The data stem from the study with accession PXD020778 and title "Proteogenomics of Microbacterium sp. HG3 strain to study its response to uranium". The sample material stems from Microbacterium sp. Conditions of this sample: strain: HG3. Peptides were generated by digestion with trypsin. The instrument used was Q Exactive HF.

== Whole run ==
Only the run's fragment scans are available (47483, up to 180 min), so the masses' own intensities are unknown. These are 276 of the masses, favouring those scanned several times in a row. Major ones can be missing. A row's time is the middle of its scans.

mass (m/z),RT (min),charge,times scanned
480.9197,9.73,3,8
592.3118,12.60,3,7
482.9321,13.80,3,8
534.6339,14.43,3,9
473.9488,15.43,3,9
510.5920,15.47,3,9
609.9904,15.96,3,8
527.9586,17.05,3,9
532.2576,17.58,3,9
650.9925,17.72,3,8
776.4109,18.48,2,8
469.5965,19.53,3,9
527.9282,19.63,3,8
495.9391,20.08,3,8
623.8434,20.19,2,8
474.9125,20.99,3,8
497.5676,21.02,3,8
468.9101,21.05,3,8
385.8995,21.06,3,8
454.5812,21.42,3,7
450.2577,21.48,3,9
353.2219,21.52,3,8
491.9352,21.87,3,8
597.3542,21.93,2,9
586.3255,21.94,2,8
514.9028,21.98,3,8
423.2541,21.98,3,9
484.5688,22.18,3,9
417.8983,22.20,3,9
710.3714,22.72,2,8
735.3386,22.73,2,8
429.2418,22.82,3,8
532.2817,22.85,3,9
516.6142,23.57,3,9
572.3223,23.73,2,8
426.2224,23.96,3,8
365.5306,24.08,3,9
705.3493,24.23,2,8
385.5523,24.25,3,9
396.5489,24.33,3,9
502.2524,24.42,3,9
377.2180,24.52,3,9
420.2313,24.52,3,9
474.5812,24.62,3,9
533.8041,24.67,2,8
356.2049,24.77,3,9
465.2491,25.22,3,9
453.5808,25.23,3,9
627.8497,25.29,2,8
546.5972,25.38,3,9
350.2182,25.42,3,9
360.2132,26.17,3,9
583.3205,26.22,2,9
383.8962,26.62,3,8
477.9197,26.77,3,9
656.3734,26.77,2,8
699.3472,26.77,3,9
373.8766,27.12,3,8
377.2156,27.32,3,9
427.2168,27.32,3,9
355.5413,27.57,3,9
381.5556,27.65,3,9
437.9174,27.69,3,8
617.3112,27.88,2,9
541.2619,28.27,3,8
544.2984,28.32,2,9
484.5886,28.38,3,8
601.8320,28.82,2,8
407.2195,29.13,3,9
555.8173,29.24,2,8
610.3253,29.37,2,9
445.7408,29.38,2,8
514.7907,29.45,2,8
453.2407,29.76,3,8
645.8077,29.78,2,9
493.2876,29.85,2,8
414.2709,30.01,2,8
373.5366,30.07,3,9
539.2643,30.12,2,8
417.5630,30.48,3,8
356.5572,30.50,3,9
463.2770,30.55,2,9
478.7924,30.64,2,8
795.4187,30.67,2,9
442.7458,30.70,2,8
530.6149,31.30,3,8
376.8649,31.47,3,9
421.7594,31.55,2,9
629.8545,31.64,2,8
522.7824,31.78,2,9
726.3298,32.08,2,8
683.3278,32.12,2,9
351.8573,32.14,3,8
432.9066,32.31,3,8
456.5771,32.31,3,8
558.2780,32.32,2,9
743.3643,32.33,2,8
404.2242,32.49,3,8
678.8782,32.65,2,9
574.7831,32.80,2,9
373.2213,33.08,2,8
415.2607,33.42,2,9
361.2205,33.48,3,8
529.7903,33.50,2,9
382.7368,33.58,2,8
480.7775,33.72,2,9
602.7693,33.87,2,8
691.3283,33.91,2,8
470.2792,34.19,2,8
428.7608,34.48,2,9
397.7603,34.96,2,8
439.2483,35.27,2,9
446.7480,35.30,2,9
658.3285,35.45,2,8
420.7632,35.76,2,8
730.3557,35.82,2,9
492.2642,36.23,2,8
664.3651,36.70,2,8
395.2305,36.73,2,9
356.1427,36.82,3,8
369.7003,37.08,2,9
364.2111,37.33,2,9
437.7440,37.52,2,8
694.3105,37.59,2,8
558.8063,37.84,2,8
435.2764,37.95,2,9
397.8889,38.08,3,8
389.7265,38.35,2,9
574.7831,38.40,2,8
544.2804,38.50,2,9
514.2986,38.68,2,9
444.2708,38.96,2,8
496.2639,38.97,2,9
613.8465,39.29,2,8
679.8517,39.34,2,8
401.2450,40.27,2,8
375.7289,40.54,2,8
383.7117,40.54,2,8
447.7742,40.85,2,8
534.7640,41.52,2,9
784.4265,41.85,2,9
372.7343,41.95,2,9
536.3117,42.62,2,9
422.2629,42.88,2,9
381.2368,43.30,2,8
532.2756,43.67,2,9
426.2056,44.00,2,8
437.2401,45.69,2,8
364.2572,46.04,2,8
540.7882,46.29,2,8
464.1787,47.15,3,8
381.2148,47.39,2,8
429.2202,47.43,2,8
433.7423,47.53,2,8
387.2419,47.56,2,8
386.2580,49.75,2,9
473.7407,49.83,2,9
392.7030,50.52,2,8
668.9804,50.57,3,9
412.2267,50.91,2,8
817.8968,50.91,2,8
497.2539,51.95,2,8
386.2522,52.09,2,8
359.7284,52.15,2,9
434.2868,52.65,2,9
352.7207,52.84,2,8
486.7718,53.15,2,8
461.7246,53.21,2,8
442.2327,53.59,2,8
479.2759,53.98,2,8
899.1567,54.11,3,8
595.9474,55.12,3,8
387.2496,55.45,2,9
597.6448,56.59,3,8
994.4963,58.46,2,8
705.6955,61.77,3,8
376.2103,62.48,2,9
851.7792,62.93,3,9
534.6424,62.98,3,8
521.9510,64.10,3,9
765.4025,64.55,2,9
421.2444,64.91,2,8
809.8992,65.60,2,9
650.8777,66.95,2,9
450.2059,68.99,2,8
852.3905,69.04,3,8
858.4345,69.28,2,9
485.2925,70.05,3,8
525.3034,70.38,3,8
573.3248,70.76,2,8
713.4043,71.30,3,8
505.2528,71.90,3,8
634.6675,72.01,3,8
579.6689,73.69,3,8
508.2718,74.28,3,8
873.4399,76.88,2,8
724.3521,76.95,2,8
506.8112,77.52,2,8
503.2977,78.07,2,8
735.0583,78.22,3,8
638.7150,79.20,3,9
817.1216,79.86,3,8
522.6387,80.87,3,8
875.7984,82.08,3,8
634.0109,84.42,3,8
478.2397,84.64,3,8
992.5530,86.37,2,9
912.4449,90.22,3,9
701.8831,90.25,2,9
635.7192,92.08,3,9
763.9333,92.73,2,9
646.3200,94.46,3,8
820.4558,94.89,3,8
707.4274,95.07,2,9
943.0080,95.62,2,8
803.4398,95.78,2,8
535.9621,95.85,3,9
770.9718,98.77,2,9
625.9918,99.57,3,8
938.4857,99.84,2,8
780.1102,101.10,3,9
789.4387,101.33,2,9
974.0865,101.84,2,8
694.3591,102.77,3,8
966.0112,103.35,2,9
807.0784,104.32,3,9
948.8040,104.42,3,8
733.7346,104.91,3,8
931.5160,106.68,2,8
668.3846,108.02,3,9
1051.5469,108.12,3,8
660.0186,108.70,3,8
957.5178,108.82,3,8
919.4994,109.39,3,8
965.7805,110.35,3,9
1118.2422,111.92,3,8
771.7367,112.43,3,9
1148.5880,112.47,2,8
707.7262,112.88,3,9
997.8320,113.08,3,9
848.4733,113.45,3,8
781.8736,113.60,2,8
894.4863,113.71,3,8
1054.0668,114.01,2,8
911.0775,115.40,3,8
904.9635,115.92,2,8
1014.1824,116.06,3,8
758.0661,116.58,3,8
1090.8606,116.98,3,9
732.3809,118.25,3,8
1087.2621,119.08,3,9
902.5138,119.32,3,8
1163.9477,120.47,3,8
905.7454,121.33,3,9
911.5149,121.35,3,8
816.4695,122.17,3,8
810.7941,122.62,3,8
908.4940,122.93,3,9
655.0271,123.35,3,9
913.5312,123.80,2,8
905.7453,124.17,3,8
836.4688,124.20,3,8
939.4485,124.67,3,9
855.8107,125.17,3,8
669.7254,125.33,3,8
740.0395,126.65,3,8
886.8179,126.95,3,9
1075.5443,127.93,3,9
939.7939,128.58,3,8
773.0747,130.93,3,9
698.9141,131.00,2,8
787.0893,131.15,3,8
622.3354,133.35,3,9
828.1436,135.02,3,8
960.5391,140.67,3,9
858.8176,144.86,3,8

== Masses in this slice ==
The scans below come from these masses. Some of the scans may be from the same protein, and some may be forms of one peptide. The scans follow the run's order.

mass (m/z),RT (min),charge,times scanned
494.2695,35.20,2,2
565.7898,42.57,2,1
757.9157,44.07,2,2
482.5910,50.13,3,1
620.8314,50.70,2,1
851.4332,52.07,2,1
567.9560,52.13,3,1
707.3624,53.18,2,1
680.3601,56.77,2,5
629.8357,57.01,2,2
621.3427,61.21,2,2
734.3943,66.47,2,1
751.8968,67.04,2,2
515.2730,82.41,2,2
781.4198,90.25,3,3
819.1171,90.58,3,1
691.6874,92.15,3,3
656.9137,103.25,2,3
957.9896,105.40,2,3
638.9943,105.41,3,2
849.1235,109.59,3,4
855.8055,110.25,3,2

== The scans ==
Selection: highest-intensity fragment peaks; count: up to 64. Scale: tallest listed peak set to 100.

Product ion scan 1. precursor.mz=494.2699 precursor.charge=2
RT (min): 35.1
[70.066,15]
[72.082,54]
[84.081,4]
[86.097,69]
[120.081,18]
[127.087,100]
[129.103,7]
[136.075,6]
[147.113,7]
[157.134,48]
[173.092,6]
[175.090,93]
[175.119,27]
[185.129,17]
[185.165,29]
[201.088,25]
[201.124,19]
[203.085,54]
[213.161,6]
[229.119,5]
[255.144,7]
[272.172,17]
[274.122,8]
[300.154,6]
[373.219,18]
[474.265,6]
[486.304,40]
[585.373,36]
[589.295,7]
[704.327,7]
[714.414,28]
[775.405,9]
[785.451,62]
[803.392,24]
Leading candidate: AMAEVLTPR (confident, 99%)
Interpreted peaks: 175.119 = y1 +R, 272.172 = y2 +P, 373.219 = y3 +T, 486.304 = y4 +L, 585.373 = y5 +V, 714.414 = y6 +E, 785.451 = y7 +A, 203.085 = b2 +AM, 274.122 = b3 +A, 255.144 = y2-NH3, 175.090 = a2, 173.092 = int. AE-CO, 185.165 = int. VL-CO, 201.088 = int. AE, 201.124 = int. EV-CO, 213.161 = int. VL, 229.119 = int. EV, 300.154 = int. AEV, 70.066 = imm(P), 72.082 = imm(V), 86.097 = imm(L/I)

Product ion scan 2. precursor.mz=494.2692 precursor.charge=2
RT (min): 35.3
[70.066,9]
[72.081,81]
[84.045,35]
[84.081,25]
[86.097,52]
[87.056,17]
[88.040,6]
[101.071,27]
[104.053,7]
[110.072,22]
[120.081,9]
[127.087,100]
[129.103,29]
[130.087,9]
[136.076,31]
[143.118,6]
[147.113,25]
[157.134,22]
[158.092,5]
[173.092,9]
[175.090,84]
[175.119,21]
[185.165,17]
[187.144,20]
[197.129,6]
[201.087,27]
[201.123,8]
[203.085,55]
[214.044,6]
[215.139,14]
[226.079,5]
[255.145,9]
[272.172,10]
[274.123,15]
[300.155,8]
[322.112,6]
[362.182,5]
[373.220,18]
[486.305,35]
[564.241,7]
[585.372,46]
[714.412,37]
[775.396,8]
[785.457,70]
The same precursor as scan 1 and at about the same time. Shared peaks include scan 1's b3, y1, y2, y3, y4, y5, y6 and y7.
Leading candidate: AMAEVLTPR (confident, 99%)
Interpreted peaks: 175.119 = y1 +R, 272.172 = y2 +P, 373.220 = y3 +T, 486.305 = y4 +L, 585.372 = y5 +V, 714.412 = y6 +E, 785.457 = y7 +A, 203.085 = b2 +AM, 274.123 = b3 +A, 158.092 = y1-NH3, 255.145 = y2-NH3, 175.090 = a2, 173.092 = int. AE-CO, 187.144 = int. LT-CO, 197.129 = int. LT-H2O, 201.087 = int. AE, 215.139 = int. LT, 300.155 = int. AEV, 70.066 = imm(P), 72.081 = imm(V), 84.045 = imm(E-H2O), 86.097 = imm(L/I), 104.053 = imm(M)

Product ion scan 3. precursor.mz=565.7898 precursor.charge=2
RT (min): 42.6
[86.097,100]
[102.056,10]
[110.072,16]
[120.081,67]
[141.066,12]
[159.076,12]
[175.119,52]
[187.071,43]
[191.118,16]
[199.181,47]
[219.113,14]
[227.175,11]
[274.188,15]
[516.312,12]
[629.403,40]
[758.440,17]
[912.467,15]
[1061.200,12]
Leading candidate: ADGEEIIEVR (confident, 99%)
Protein: NAD(+) diphosphatase (nudC, A0AAD3X5R6, Microbacterium maritypicum)
Interpreted peaks: 175.119 = y1 +R, 274.188 = y2 +V, 516.312 = y4 +IE, 629.403 = y5 +I, 758.440 = y6 +E, 187.071 = b2 +AD, 159.076 = a2, 199.181 = int. II-CO, 227.175 = int. II, 86.097 = imm(L/I), 102.056 = imm(E)

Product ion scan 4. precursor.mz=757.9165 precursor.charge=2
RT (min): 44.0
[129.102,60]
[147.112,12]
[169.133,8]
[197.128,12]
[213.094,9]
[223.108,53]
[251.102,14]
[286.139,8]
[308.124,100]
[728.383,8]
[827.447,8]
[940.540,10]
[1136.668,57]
Leading candidate: SYGAPVIVHTITEK (confident, 99%)
Protein: 1-deoxy-D-xylulose-5-phosphate synthase (dxs, A0AAD3X5I3, Microbacterium maritypicum)
Interpreted peaks: 147.112 = y1 +K, 728.383 = y6, 827.447 = y7 +V, 940.540 = y8 +I, 1136.668 = y10 +PV, 251.102 = b2 +SY, 308.124 = b3 +G, 129.102 = y1-H2O, 223.108 = a2, 169.133 = int. PV-CO, 197.128 = int. PV

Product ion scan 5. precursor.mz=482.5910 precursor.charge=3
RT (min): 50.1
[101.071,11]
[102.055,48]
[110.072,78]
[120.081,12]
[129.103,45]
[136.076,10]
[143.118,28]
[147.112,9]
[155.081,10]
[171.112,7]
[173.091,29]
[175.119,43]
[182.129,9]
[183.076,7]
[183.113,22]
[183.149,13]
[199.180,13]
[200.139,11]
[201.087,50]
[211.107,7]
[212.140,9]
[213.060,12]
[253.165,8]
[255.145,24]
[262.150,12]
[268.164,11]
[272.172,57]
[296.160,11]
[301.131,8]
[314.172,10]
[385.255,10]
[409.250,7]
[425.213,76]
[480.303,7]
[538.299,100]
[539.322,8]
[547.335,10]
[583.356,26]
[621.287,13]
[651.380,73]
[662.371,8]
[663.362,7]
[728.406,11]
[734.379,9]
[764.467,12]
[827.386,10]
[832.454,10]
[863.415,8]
Leading candidate: KYDVDLETPLPR (confident, 99%)
Interpreted peaks: 175.119 = y1 +R, 272.172 = y2 +P, 385.255 = y3 +L, 583.356 = y5 +TP, 621.287 = b5, 734.379 = b6 +L, 863.415 = b7 +E, 255.145 = y2-NH3, 102.055 = imm(E), 136.076 = imm(Y)
Another precursor seems to contribute: EAILLYSR, charge 2, m/z 482.78; its peaks: 201.087 = b2, 262.150 = y2, 314.172 = b3, 425.213 = y3, 538.299 = y4, 651.380 = y5, 764.467 = y6

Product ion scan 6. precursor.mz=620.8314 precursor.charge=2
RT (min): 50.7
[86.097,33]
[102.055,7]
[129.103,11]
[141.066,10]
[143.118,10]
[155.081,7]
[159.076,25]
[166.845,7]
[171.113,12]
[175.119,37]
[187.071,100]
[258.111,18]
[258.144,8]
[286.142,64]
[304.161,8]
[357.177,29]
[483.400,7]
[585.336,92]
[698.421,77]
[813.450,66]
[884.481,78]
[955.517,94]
Leading candidate: GEVAADLPAIER (confident, 99%)
Protein: 1-deoxy-D-xylulose-5-phosphate synthase (dxs, A0AAD3X5I3, Microbacterium maritypicum)
Interpreted peaks: 175.119 = y1 +R, 304.161 = y2 +E, 585.336 = y5 +PAI, 698.421 = y6 +L, 813.450 = y7 +D, 884.481 = y8 +A, 955.517 = y9 +A, 187.071 = b2 +GE, 286.142 = b3 +V, 357.177 = b4 +A, 159.076 = a2, 258.144 = a3, 143.118 = int. VA-CO, 171.113 = int. VA, 258.111 = int. AAD, 86.097 = imm(L/I), 102.055 = imm(E)

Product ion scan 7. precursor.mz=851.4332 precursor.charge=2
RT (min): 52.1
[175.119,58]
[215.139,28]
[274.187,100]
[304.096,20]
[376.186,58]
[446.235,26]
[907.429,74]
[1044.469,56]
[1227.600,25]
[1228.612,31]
Leading candidate: LFDVSGGSVHVGGTDVR (probable, 90%)
Interpreted peaks: 175.119 = y1 +R, 274.187 = y2 +V, 1227.600 = y13, 376.186 = b3 +LFD, 1228.612 = y13 isotope

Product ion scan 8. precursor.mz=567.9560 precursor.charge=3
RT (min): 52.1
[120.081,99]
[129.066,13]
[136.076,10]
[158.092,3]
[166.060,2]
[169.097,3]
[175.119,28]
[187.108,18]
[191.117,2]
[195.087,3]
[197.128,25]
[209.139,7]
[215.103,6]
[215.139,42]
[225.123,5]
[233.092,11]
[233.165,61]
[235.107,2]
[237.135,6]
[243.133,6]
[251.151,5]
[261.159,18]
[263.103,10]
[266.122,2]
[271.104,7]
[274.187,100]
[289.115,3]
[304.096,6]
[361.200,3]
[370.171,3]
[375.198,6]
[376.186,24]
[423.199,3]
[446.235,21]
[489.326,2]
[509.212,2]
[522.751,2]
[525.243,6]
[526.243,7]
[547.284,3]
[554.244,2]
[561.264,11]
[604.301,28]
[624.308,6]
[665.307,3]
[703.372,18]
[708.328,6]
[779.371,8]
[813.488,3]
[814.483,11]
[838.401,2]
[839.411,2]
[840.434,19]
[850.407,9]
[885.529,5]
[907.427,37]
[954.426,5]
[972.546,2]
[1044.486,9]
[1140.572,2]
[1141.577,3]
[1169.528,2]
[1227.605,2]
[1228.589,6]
Same neutral mass as scan 7, at another charge and at about the same time. Shared peaks include scan 7's b3, y1, y2 and y13.
Leading candidate: LFDVSGGSVHVGGTDVR (confident, 98%)
Interpreted peaks: 175.119 = y1 +R, 274.187 = y2 +V, 547.284 = y5 +GTD, 604.301 = y6 +G, 703.372 = y7 +V, 840.434 = y8 +H, 1140.572 = y12, 1227.605 = y13 +S, 261.159 = b2 +LF, 376.186 = b3 +D, 158.092 = y1-NH3, 233.165 = a2, 169.097 = int. VS-H2O, 187.108 = int. VS, 209.139 = int. VH-CO, 215.103 = int. DV, 235.107 = int. FD-CO, 237.135 = int. VH, 263.103 = int. FD, 289.115 = int. SGGS, 120.081 = imm(F), 1141.577 = y12 isotope
Another precursor seems to contribute: EIMGDIHGAAFDAAER, charge 3, m/z 568.27; its peaks: 243.133 = b2, 375.198 = y3, 446.235 = y4, 561.264 = y5, 708.328 = y6, 779.371 = y7, 850.407 = y8, 907.427 = y9, 1044.486 = y10

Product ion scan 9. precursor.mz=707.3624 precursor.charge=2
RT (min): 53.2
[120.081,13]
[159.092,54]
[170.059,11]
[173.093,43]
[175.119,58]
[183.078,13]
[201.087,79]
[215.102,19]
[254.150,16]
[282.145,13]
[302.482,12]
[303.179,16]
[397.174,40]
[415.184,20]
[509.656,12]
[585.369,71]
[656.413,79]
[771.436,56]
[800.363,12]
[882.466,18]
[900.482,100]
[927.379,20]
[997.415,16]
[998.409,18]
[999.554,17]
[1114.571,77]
Leading candidate: EAVDVEDAPTVIR (confident, 99%)
Protein: 1-deoxy-D-xylulose-5-phosphate synthase (dxs, A0AAD3X5I3, Microbacterium maritypicum)
Interpreted peaks: 175.119 = y1 +R, 585.369 = y5, 656.413 = y6 +A, 771.436 = y7 +D, 900.482 = y8 +E, 999.554 = y9 +V, 1114.571 = y10 +D, 201.087 = b2 +EA, 415.184 = b4 +VD, 882.466 = y8-H2O, 183.078 = b2-H2O, 282.145 = b3-H2O, 397.174 = b4-H2O, 173.093 = a2, 215.102 = int. VD

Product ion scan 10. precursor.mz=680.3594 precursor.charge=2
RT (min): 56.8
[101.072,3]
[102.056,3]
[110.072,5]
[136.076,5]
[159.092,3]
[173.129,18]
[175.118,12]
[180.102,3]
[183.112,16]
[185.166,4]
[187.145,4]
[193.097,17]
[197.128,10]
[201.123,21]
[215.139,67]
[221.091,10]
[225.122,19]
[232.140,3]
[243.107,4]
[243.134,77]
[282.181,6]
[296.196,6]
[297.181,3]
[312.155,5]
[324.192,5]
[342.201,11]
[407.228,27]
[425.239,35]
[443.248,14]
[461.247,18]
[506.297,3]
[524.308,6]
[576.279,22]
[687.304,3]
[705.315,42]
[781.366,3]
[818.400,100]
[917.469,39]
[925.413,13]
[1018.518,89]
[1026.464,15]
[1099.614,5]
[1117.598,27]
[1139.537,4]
Leading candidate: ELVTVIEDQTGR (confident, 99%)
Interpreted peaks: 175.118 = y1 +R, 232.140 = y2 +G, 461.247 = y4 +QT, 576.279 = y5 +D, 705.315 = y6 +E, 818.400 = y7 +I, 917.469 = y8 +V, 1018.518 = y9 +T, 243.134 = b2 +EL, 342.201 = b3 +V, 443.248 = b4 +T, 687.304 = y6-H2O, 225.122 = b2-H2O, 324.192 = b3-H2O, 425.239 = b4-H2O, 524.308 = b5-H2O, 102.056 = a1, 215.139 = a2, 173.129 = int. VT-CO, 183.112 = int. VT-H2O, 201.123 = int. VT, 101.072 = imm(Q)

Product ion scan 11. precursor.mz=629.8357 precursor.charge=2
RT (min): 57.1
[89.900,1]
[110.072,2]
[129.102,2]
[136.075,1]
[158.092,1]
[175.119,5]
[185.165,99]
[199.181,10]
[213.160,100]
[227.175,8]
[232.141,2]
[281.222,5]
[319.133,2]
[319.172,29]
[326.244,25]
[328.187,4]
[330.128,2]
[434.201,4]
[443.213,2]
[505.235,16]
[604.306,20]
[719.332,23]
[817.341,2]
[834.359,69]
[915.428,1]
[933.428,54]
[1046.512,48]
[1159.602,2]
Leading candidate: VLLVDDVADSGR (confident, 99%)
Protein: Phosphoribosyltransferase (NMQ05_05725, A0ACD4B9K3, Microbacterium maritypicum)
Interpreted peaks: 175.119 = y1 +R, 232.141 = y2 +G, 319.172 = y3 +S, 434.201 = y4 +D, 505.235 = y5 +A, 604.306 = y6 +V, 719.332 = y7 +D, 834.359 = y8 +D, 933.428 = y9 +V, 1046.512 = y10 +L, 1159.602 = y11 +L, 213.160 = b2 +VL, 326.244 = b3 +L, 158.092 = y1-NH3, 817.341 = y8-NH3, 185.165 = a2, 199.181 = int. LL-CO, 227.175 = int. LL, 328.187 = int. LVD, 330.128 = int. VDD, 443.213 = int. LVDD

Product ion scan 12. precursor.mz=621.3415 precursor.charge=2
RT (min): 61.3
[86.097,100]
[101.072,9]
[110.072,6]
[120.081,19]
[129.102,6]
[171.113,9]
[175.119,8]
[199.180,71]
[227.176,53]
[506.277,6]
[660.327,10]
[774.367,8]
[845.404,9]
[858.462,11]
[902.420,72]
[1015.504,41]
Leading candidate: LLLGANANWGGR (confident, 99%)
Protein: NAD(+) diphosphatase (nudC, A0AAD3X5R6, Microbacterium maritypicum)
Interpreted peaks: 175.119 = y1 +R, 660.327 = y6, 774.367 = y7 +N, 845.404 = y8 +A, 902.420 = y9 +G, 1015.504 = y10 +L, 227.176 = b2 +LL, 199.180 = a2, 171.113 = int. LG, 86.097 = imm(L/I)

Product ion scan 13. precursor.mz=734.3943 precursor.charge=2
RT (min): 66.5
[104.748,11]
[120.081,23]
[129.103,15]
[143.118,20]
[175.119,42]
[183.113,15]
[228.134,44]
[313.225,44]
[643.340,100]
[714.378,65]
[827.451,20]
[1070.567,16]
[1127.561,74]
Leading candidate: LGGIGDQLAPEIER (confident, 99%)
Interpreted peaks: 175.119 = y1 +R, 643.340 = y5, 714.378 = y6 +A, 1127.561 = y10, 228.134 = b3 +LGG, 143.118 = a2

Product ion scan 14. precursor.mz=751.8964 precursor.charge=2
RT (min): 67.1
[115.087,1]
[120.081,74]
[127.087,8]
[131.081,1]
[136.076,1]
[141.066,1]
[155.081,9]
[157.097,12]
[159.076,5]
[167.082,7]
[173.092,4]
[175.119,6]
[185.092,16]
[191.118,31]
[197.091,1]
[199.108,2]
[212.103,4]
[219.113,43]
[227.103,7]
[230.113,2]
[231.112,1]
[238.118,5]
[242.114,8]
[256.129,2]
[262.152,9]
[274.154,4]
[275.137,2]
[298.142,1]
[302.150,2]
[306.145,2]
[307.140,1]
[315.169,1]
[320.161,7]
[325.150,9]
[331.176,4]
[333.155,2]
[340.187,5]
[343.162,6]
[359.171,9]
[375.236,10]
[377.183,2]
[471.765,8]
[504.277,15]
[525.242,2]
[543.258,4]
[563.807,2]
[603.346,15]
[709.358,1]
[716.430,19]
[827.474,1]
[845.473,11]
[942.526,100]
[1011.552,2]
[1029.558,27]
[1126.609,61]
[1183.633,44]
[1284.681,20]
Leading candidate: FATGPSPELVELSR (confident, 99%)
Protein: Argininosuccinate lyase (argH, A0AAD3X464, Microbacterium maritypicum)
Interpreted peaks: 175.119 = y1 +R, 262.152 = y2 +S, 375.236 = y3 +L, 504.277 = y4 +E, 603.346 = y5 +V, 716.430 = y6 +L, 845.473 = y7 +E, 942.526 = y8 +P, 471.765 = y8++, 1029.558 = y9 +S, 1126.609 = y10 +P, 563.807 = y10++, 1183.633 = y11 +G, 1284.681 = y12 +T, 219.113 = b2 +FA, 320.161 = b3 +T, 377.183 = b4 +G, 1011.552 = y9-H2O, 302.150 = b3-H2O, 359.171 = b4-H2O, 543.258 = b6-H2O, 191.118 = a2, 127.087 = int. GP-CO, 131.081 = int. TG-CO, 141.066 = int. TG-H2O, 155.081 = int. GP, 157.097 = int. PS-CO, 159.076 = int. TG, 167.082 = int. PS-H2O, 173.092 = int. AT, 185.092 = int. PS, 199.108 = int. PE-CO, 212.103 = int. ATG-H2O, 227.103 = int. PE, 230.113 = int. ATG, 238.118 = int. TGP-H2O, 242.114 = int. GPS, 256.129 = int. TGP, 340.187 = int. PEL, 343.162 = int. TGPS, 120.081 = imm(F)

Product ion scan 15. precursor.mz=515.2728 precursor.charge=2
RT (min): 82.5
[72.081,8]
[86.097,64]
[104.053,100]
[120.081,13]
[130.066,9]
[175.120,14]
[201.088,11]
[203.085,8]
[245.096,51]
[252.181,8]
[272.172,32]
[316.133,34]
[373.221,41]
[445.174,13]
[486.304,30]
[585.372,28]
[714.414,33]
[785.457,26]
Compared with scan 1, this peptide measures about 42.01 Da heavier. Recurring here: scan 1's y1, y2, y3, y4, y5, y6 and y7. Shifted by that mass: scan 1's b2 to 245.096, b3 to 316.133.
Leading candidate: [+42.0106]-AMAEVLTPR (confident, 99%)
Interpreted peaks: 175.120 = y1 +R, 272.172 = y2 +P, 373.221 = y3 +T, 486.304 = y4 +L, 585.372 = y5 +V, 714.414 = y6 +E, 785.457 = y7 +A, 245.096 = b2 +[+42.0106]-AM, 316.133 = b3 +A, 445.174 = b4 +E, 201.088 = int. AE, 203.085 = int. MA, 72.081 = imm(V), 86.097 = imm(L/I), 104.053 = imm(M)

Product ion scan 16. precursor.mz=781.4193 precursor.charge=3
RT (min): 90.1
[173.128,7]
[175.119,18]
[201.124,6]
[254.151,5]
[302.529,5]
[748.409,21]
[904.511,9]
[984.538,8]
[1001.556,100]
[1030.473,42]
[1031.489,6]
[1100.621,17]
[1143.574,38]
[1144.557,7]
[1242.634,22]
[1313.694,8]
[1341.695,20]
Leading candidate: DRTTALEADGLVVPGVGAFQAVR (probable, 90%)
Interpreted peaks: 175.119 = y1 +R, 748.409 = y7, 904.511 = y9 +GV, 1001.556 = y10 +P, 1100.621 = y11 +V, 1030.473 = b10, 1143.574 = b11 +L, 1242.634 = b12 +V, 1341.695 = b13 +V, 984.538 = y10-NH3, 254.151 = int. VPG

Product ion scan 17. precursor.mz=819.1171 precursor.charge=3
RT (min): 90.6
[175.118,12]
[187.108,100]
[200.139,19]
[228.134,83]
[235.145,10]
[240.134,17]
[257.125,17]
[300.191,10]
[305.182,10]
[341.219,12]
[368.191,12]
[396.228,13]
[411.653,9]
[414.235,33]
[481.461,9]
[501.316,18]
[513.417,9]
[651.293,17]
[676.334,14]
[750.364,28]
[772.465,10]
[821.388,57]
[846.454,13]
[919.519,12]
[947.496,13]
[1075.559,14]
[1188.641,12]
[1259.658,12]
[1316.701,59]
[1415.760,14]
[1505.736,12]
Leading candidate: SVINIASVAGQVGALQTGIHYAASK (confident, 99%)
Interpreted peaks: 305.182 = y3 +ASK, 676.334 = y6 +HYA, 846.454 = y8 +GI, 947.496 = y9 +T, 1075.559 = y10 +Q, 1188.641 = y11 +L, 1259.658 = y12 +A, 1316.701 = y13 +G, 1415.760 = y14 +V, 187.108 = b2 +SV, 300.191 = b3 +I, 414.235 = b4 +N, 396.228 = b4-H2O, 200.139 = int. IN-CO, 228.134 = int. IN, 257.125 = int. AGQ, 341.219 = int. INI

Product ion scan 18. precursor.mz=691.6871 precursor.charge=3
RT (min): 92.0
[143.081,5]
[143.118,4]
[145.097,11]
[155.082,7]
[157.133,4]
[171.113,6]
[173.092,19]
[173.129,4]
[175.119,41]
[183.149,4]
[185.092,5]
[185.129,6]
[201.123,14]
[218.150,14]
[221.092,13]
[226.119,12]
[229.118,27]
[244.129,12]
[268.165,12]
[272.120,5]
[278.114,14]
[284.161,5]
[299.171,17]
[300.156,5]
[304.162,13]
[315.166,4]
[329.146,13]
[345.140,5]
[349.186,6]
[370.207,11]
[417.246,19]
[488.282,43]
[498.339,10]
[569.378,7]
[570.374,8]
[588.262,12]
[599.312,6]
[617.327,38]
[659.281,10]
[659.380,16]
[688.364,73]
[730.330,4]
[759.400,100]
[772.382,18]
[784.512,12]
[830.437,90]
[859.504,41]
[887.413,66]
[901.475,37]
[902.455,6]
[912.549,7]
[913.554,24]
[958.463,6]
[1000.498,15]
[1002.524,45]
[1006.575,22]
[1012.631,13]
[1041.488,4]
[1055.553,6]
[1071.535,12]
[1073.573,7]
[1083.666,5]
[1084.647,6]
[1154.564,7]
Leading candidate: ADKGTDAIDLATAAAAEAIER (confident, 99%)
Interpreted peaks: 175.119 = y1 +R, 304.162 = y2 +E, 417.246 = y3 +I, 488.282 = y4 +A, 617.327 = y5 +E, 688.364 = y6 +A, 759.400 = y7 +A, 830.437 = y8 +A, 901.475 = y9 +A, 1002.524 = y10 +T, 315.166 = b3 +ADK, 588.262 = b6 +GTD, 772.382 = b8 +AI, 887.413 = b9 +D, 1000.498 = b10 +L, 1071.535 = b11 +A, 599.312 = y5-H2O, 1055.553 = y11-H2O, 1154.564 = b12-H2O, 143.081 = int. AA, 145.097 = int. AT-CO, 155.082 = int. AT-H2O, 157.133 = int. AI-CO, 173.092 = int. AT, 185.129 = int. AI, 201.123 = int. ID-CO, 229.118 = int. ID, 244.129 = int. DK, 300.156 = int. DAI, 345.140 = int. GTDA
Another precursor seems to contribute: GLQAVETLAPLLR, charge 2, m/z 690.91; its peaks: 171.113 = b2, 299.171 = b3, 370.207 = b4, 498.339 = y4, 569.378 = y5, 912.549 = y8

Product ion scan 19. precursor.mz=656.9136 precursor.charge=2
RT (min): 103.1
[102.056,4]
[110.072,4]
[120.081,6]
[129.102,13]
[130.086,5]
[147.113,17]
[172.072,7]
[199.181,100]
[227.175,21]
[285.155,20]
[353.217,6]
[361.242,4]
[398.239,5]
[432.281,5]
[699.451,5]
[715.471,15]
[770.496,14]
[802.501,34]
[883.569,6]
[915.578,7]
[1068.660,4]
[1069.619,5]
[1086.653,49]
Leading candidate: LIGNLSGLLATLK (confident, 99%)
Protein: Argininosuccinate lyase (argH, A0AAD3X464, Microbacterium maritypicum)
Interpreted peaks: 147.113 = y1 +K, 361.242 = y3 +TL, 432.281 = y4 +A, 715.471 = y7 +GLL, 802.501 = y8 +S, 915.578 = y9 +L, 1086.653 = y11 +GN, 227.175 = b2 +LI, 398.239 = b4 +GN, 129.102 = y1-H2O, 130.086 = y1-NH3, 1069.619 = y11-NH3, 199.181 = a2, 172.072 = int. GN, 285.155 = int. IGN

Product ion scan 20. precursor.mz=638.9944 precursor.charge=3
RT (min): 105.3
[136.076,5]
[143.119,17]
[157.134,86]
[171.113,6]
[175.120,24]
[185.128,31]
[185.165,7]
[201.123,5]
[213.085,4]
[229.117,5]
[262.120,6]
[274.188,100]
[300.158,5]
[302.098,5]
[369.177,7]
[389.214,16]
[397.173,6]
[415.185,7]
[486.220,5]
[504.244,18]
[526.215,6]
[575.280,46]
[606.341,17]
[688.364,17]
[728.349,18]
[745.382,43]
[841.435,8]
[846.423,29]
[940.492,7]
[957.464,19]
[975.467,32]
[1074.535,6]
Leading candidate: AIEDGLELVETGLADDVR (confident, 99%)
Protein: Polyprenyl synthetase family protein (F6W70_02825, A0AAD3X3J1, Microbacterium maritypicum)
Interpreted peaks: 175.120 = y1 +R, 274.188 = y2 +V, 389.214 = y3 +D, 504.244 = y4 +D, 575.280 = y5 +A, 688.364 = y6 +L, 745.382 = y7 +G, 846.423 = y8 +T, 975.467 = y9 +E, 1074.535 = y10 +V, 185.128 = b2 +AI, 486.220 = b5 +EDG, 728.349 = b7 +LE, 841.435 = b8 +L, 940.492 = b9 +V, 957.464 = y9-H2O, 157.134 = a2, 143.119 = int. GL-CO, 171.113 = int. GL, 201.123 = int. VE-CO, 229.117 = int. VE, 300.158 = int. GLE, 302.098 = int. EDG, 415.185 = int. IEDG

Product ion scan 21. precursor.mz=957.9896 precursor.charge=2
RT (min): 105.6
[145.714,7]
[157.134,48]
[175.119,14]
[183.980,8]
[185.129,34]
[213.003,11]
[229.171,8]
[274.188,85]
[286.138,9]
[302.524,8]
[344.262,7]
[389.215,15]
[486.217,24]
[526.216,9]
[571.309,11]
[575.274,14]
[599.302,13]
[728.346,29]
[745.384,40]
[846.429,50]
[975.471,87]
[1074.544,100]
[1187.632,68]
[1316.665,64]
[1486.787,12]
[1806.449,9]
The same neutral mass as scan 20, at another charge and at about the same time. Shared peaks include that scan's y1, y2, y3, y5, y7, y8, y9 and y10.
Leading candidate: AIEDGLELVETGLADDVR (confident, 99%)
Protein: Polyprenyl synthetase family protein (F6W70_02825, A0AAD3X3J1, Microbacterium maritypicum)
Interpreted peaks: 175.119 = y1 +R, 274.188 = y2 +V, 389.215 = y3 +D, 575.274 = y5 +AD, 745.384 = y7 +GL, 846.429 = y8 +T, 975.471 = y9 +E, 1074.544 = y10 +V, 1187.632 = y11 +L, 1316.665 = y12 +E, 1486.787 = y14 +GL, 185.129 = b2 +AI, 486.217 = b5 +EDG, 599.302 = b6 +L, 728.346 = b7 +E, 157.134 = a2, 571.309 = a6, 286.138 = int. DGL

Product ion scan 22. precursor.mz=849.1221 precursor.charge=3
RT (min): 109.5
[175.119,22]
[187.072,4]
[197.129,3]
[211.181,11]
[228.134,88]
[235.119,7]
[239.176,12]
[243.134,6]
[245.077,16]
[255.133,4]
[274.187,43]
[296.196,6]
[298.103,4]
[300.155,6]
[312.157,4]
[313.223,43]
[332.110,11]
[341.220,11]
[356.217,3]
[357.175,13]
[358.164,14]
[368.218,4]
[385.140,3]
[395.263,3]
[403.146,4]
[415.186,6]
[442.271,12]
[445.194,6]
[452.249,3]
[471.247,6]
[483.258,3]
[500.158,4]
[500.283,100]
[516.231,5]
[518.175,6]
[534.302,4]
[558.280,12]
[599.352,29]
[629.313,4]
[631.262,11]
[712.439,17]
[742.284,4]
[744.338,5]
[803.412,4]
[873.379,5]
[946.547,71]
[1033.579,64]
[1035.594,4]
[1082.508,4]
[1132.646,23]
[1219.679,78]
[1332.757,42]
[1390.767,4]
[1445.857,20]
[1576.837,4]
Leading candidate: GIGLEDASDELLLSVSPHLVPEVR (confident, 99%)
Protein: Argininosuccinate lyase (argH, A0AAD3X464, Microbacterium maritypicum)
Interpreted peaks: 175.119 = y1 +R, 274.187 = y2 +V, 500.283 = y4 +PE, 599.352 = y5 +V, 712.439 = y6 +L, 946.547 = y8 +PH, 1033.579 = y9 +S, 1132.646 = y10 +V, 1219.679 = y11 +S, 1332.757 = y12 +L, 1445.857 = y13 +L, 228.134 = b3 +GIG, 341.220 = b4 +L, 483.258 = y4-NH3, 452.249 = b5-H2O, 1082.508 = b11-H2O, 313.223 = a4, 187.072 = int. DA, 197.129 = int. VP, 235.119 = int. PH, 243.134 = int. LE, 245.077 = int. ED, 300.155 = int. GLE, 332.110 = int. SDE, 356.217 = int. ELL, 358.164 = int. LED, 403.146 = int. EDAS, 445.194 = int. SDEL, 471.247 = int. DELL

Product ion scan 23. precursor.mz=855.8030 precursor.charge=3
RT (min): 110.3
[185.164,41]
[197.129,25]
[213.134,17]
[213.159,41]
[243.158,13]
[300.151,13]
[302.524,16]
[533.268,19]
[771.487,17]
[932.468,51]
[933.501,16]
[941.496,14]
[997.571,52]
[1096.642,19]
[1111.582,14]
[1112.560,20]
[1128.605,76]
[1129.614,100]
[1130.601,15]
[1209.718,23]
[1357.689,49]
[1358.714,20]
Leading candidate: none found

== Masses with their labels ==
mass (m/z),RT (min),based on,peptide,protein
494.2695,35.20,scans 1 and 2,AMAEVLTPR,-
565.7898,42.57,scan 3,ADGEEIIEVR,nudC
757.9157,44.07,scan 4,SYGAPVIVHTITEK,dxs
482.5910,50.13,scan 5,KYDVDLETPLPR,-
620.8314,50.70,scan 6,GEVAADLPAIER,dxs
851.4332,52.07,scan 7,LFDVSGGSVHVGGTDVR,-
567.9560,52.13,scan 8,LFDVSGGSVHVGGTDVR,-
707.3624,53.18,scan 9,EAVDVEDAPTVIR,dxs
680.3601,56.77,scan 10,ELVTVIEDQTGR,-
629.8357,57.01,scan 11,VLLVDDVADSGR,Phosphoribosyltransferase (A0ACD4B9K3)
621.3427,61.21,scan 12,LLLGANANWGGR,nudC
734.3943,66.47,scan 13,LGGIGDQLAPEIER,-
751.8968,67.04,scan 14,FATGPSPELVELSR,argH
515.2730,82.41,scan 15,[+42.0106]-AMAEVLTPR,-
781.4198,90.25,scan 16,DRTTALEADGLVVPGVGAFQAVR,-
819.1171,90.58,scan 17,SVINIASVAGQVGALQTGIHYAASK,-
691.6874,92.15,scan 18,ADKGTDAIDLATAAAAEAIER,-
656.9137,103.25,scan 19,LIGNLSGLLATLK,argH
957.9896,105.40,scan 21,AIEDGLELVETGLADDVR,Polyprenyl synthetase family protein (A0AAD3X3J1)
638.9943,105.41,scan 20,AIEDGLELVETGLADDVR,Polyprenyl synthetase family protein (A0AAD3X3J1)
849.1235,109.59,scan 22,GIGLEDASDELLLSVSPHLVPEVR,argH
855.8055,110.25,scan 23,unassigned,-

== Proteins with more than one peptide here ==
- Scans 3 and 12: 2 peptides of NAD(+) diphosphatase (nudC, A0AAD3X5R6, Microbacterium maritypicum). These scans cover residues 171-182 and 246-255 of its 293 residues.
- Scans 4, 6 and 9: 3 peptides of 1-deoxy-D-xylulose-5-phosphate synthase (dxs, A0AAD3X5I3, Microbacterium maritypicum). These scans cover residues 270-283, 461-473 and 477-488 of its 646 residues.
- Scans 14, 19 and 22: 3 peptides of Argininosuccinate lyase (argH, A0AAD3X464, Microbacterium maritypicum). These scans cover residues 19-32, 310-322 and 410-433 of its 476 residues.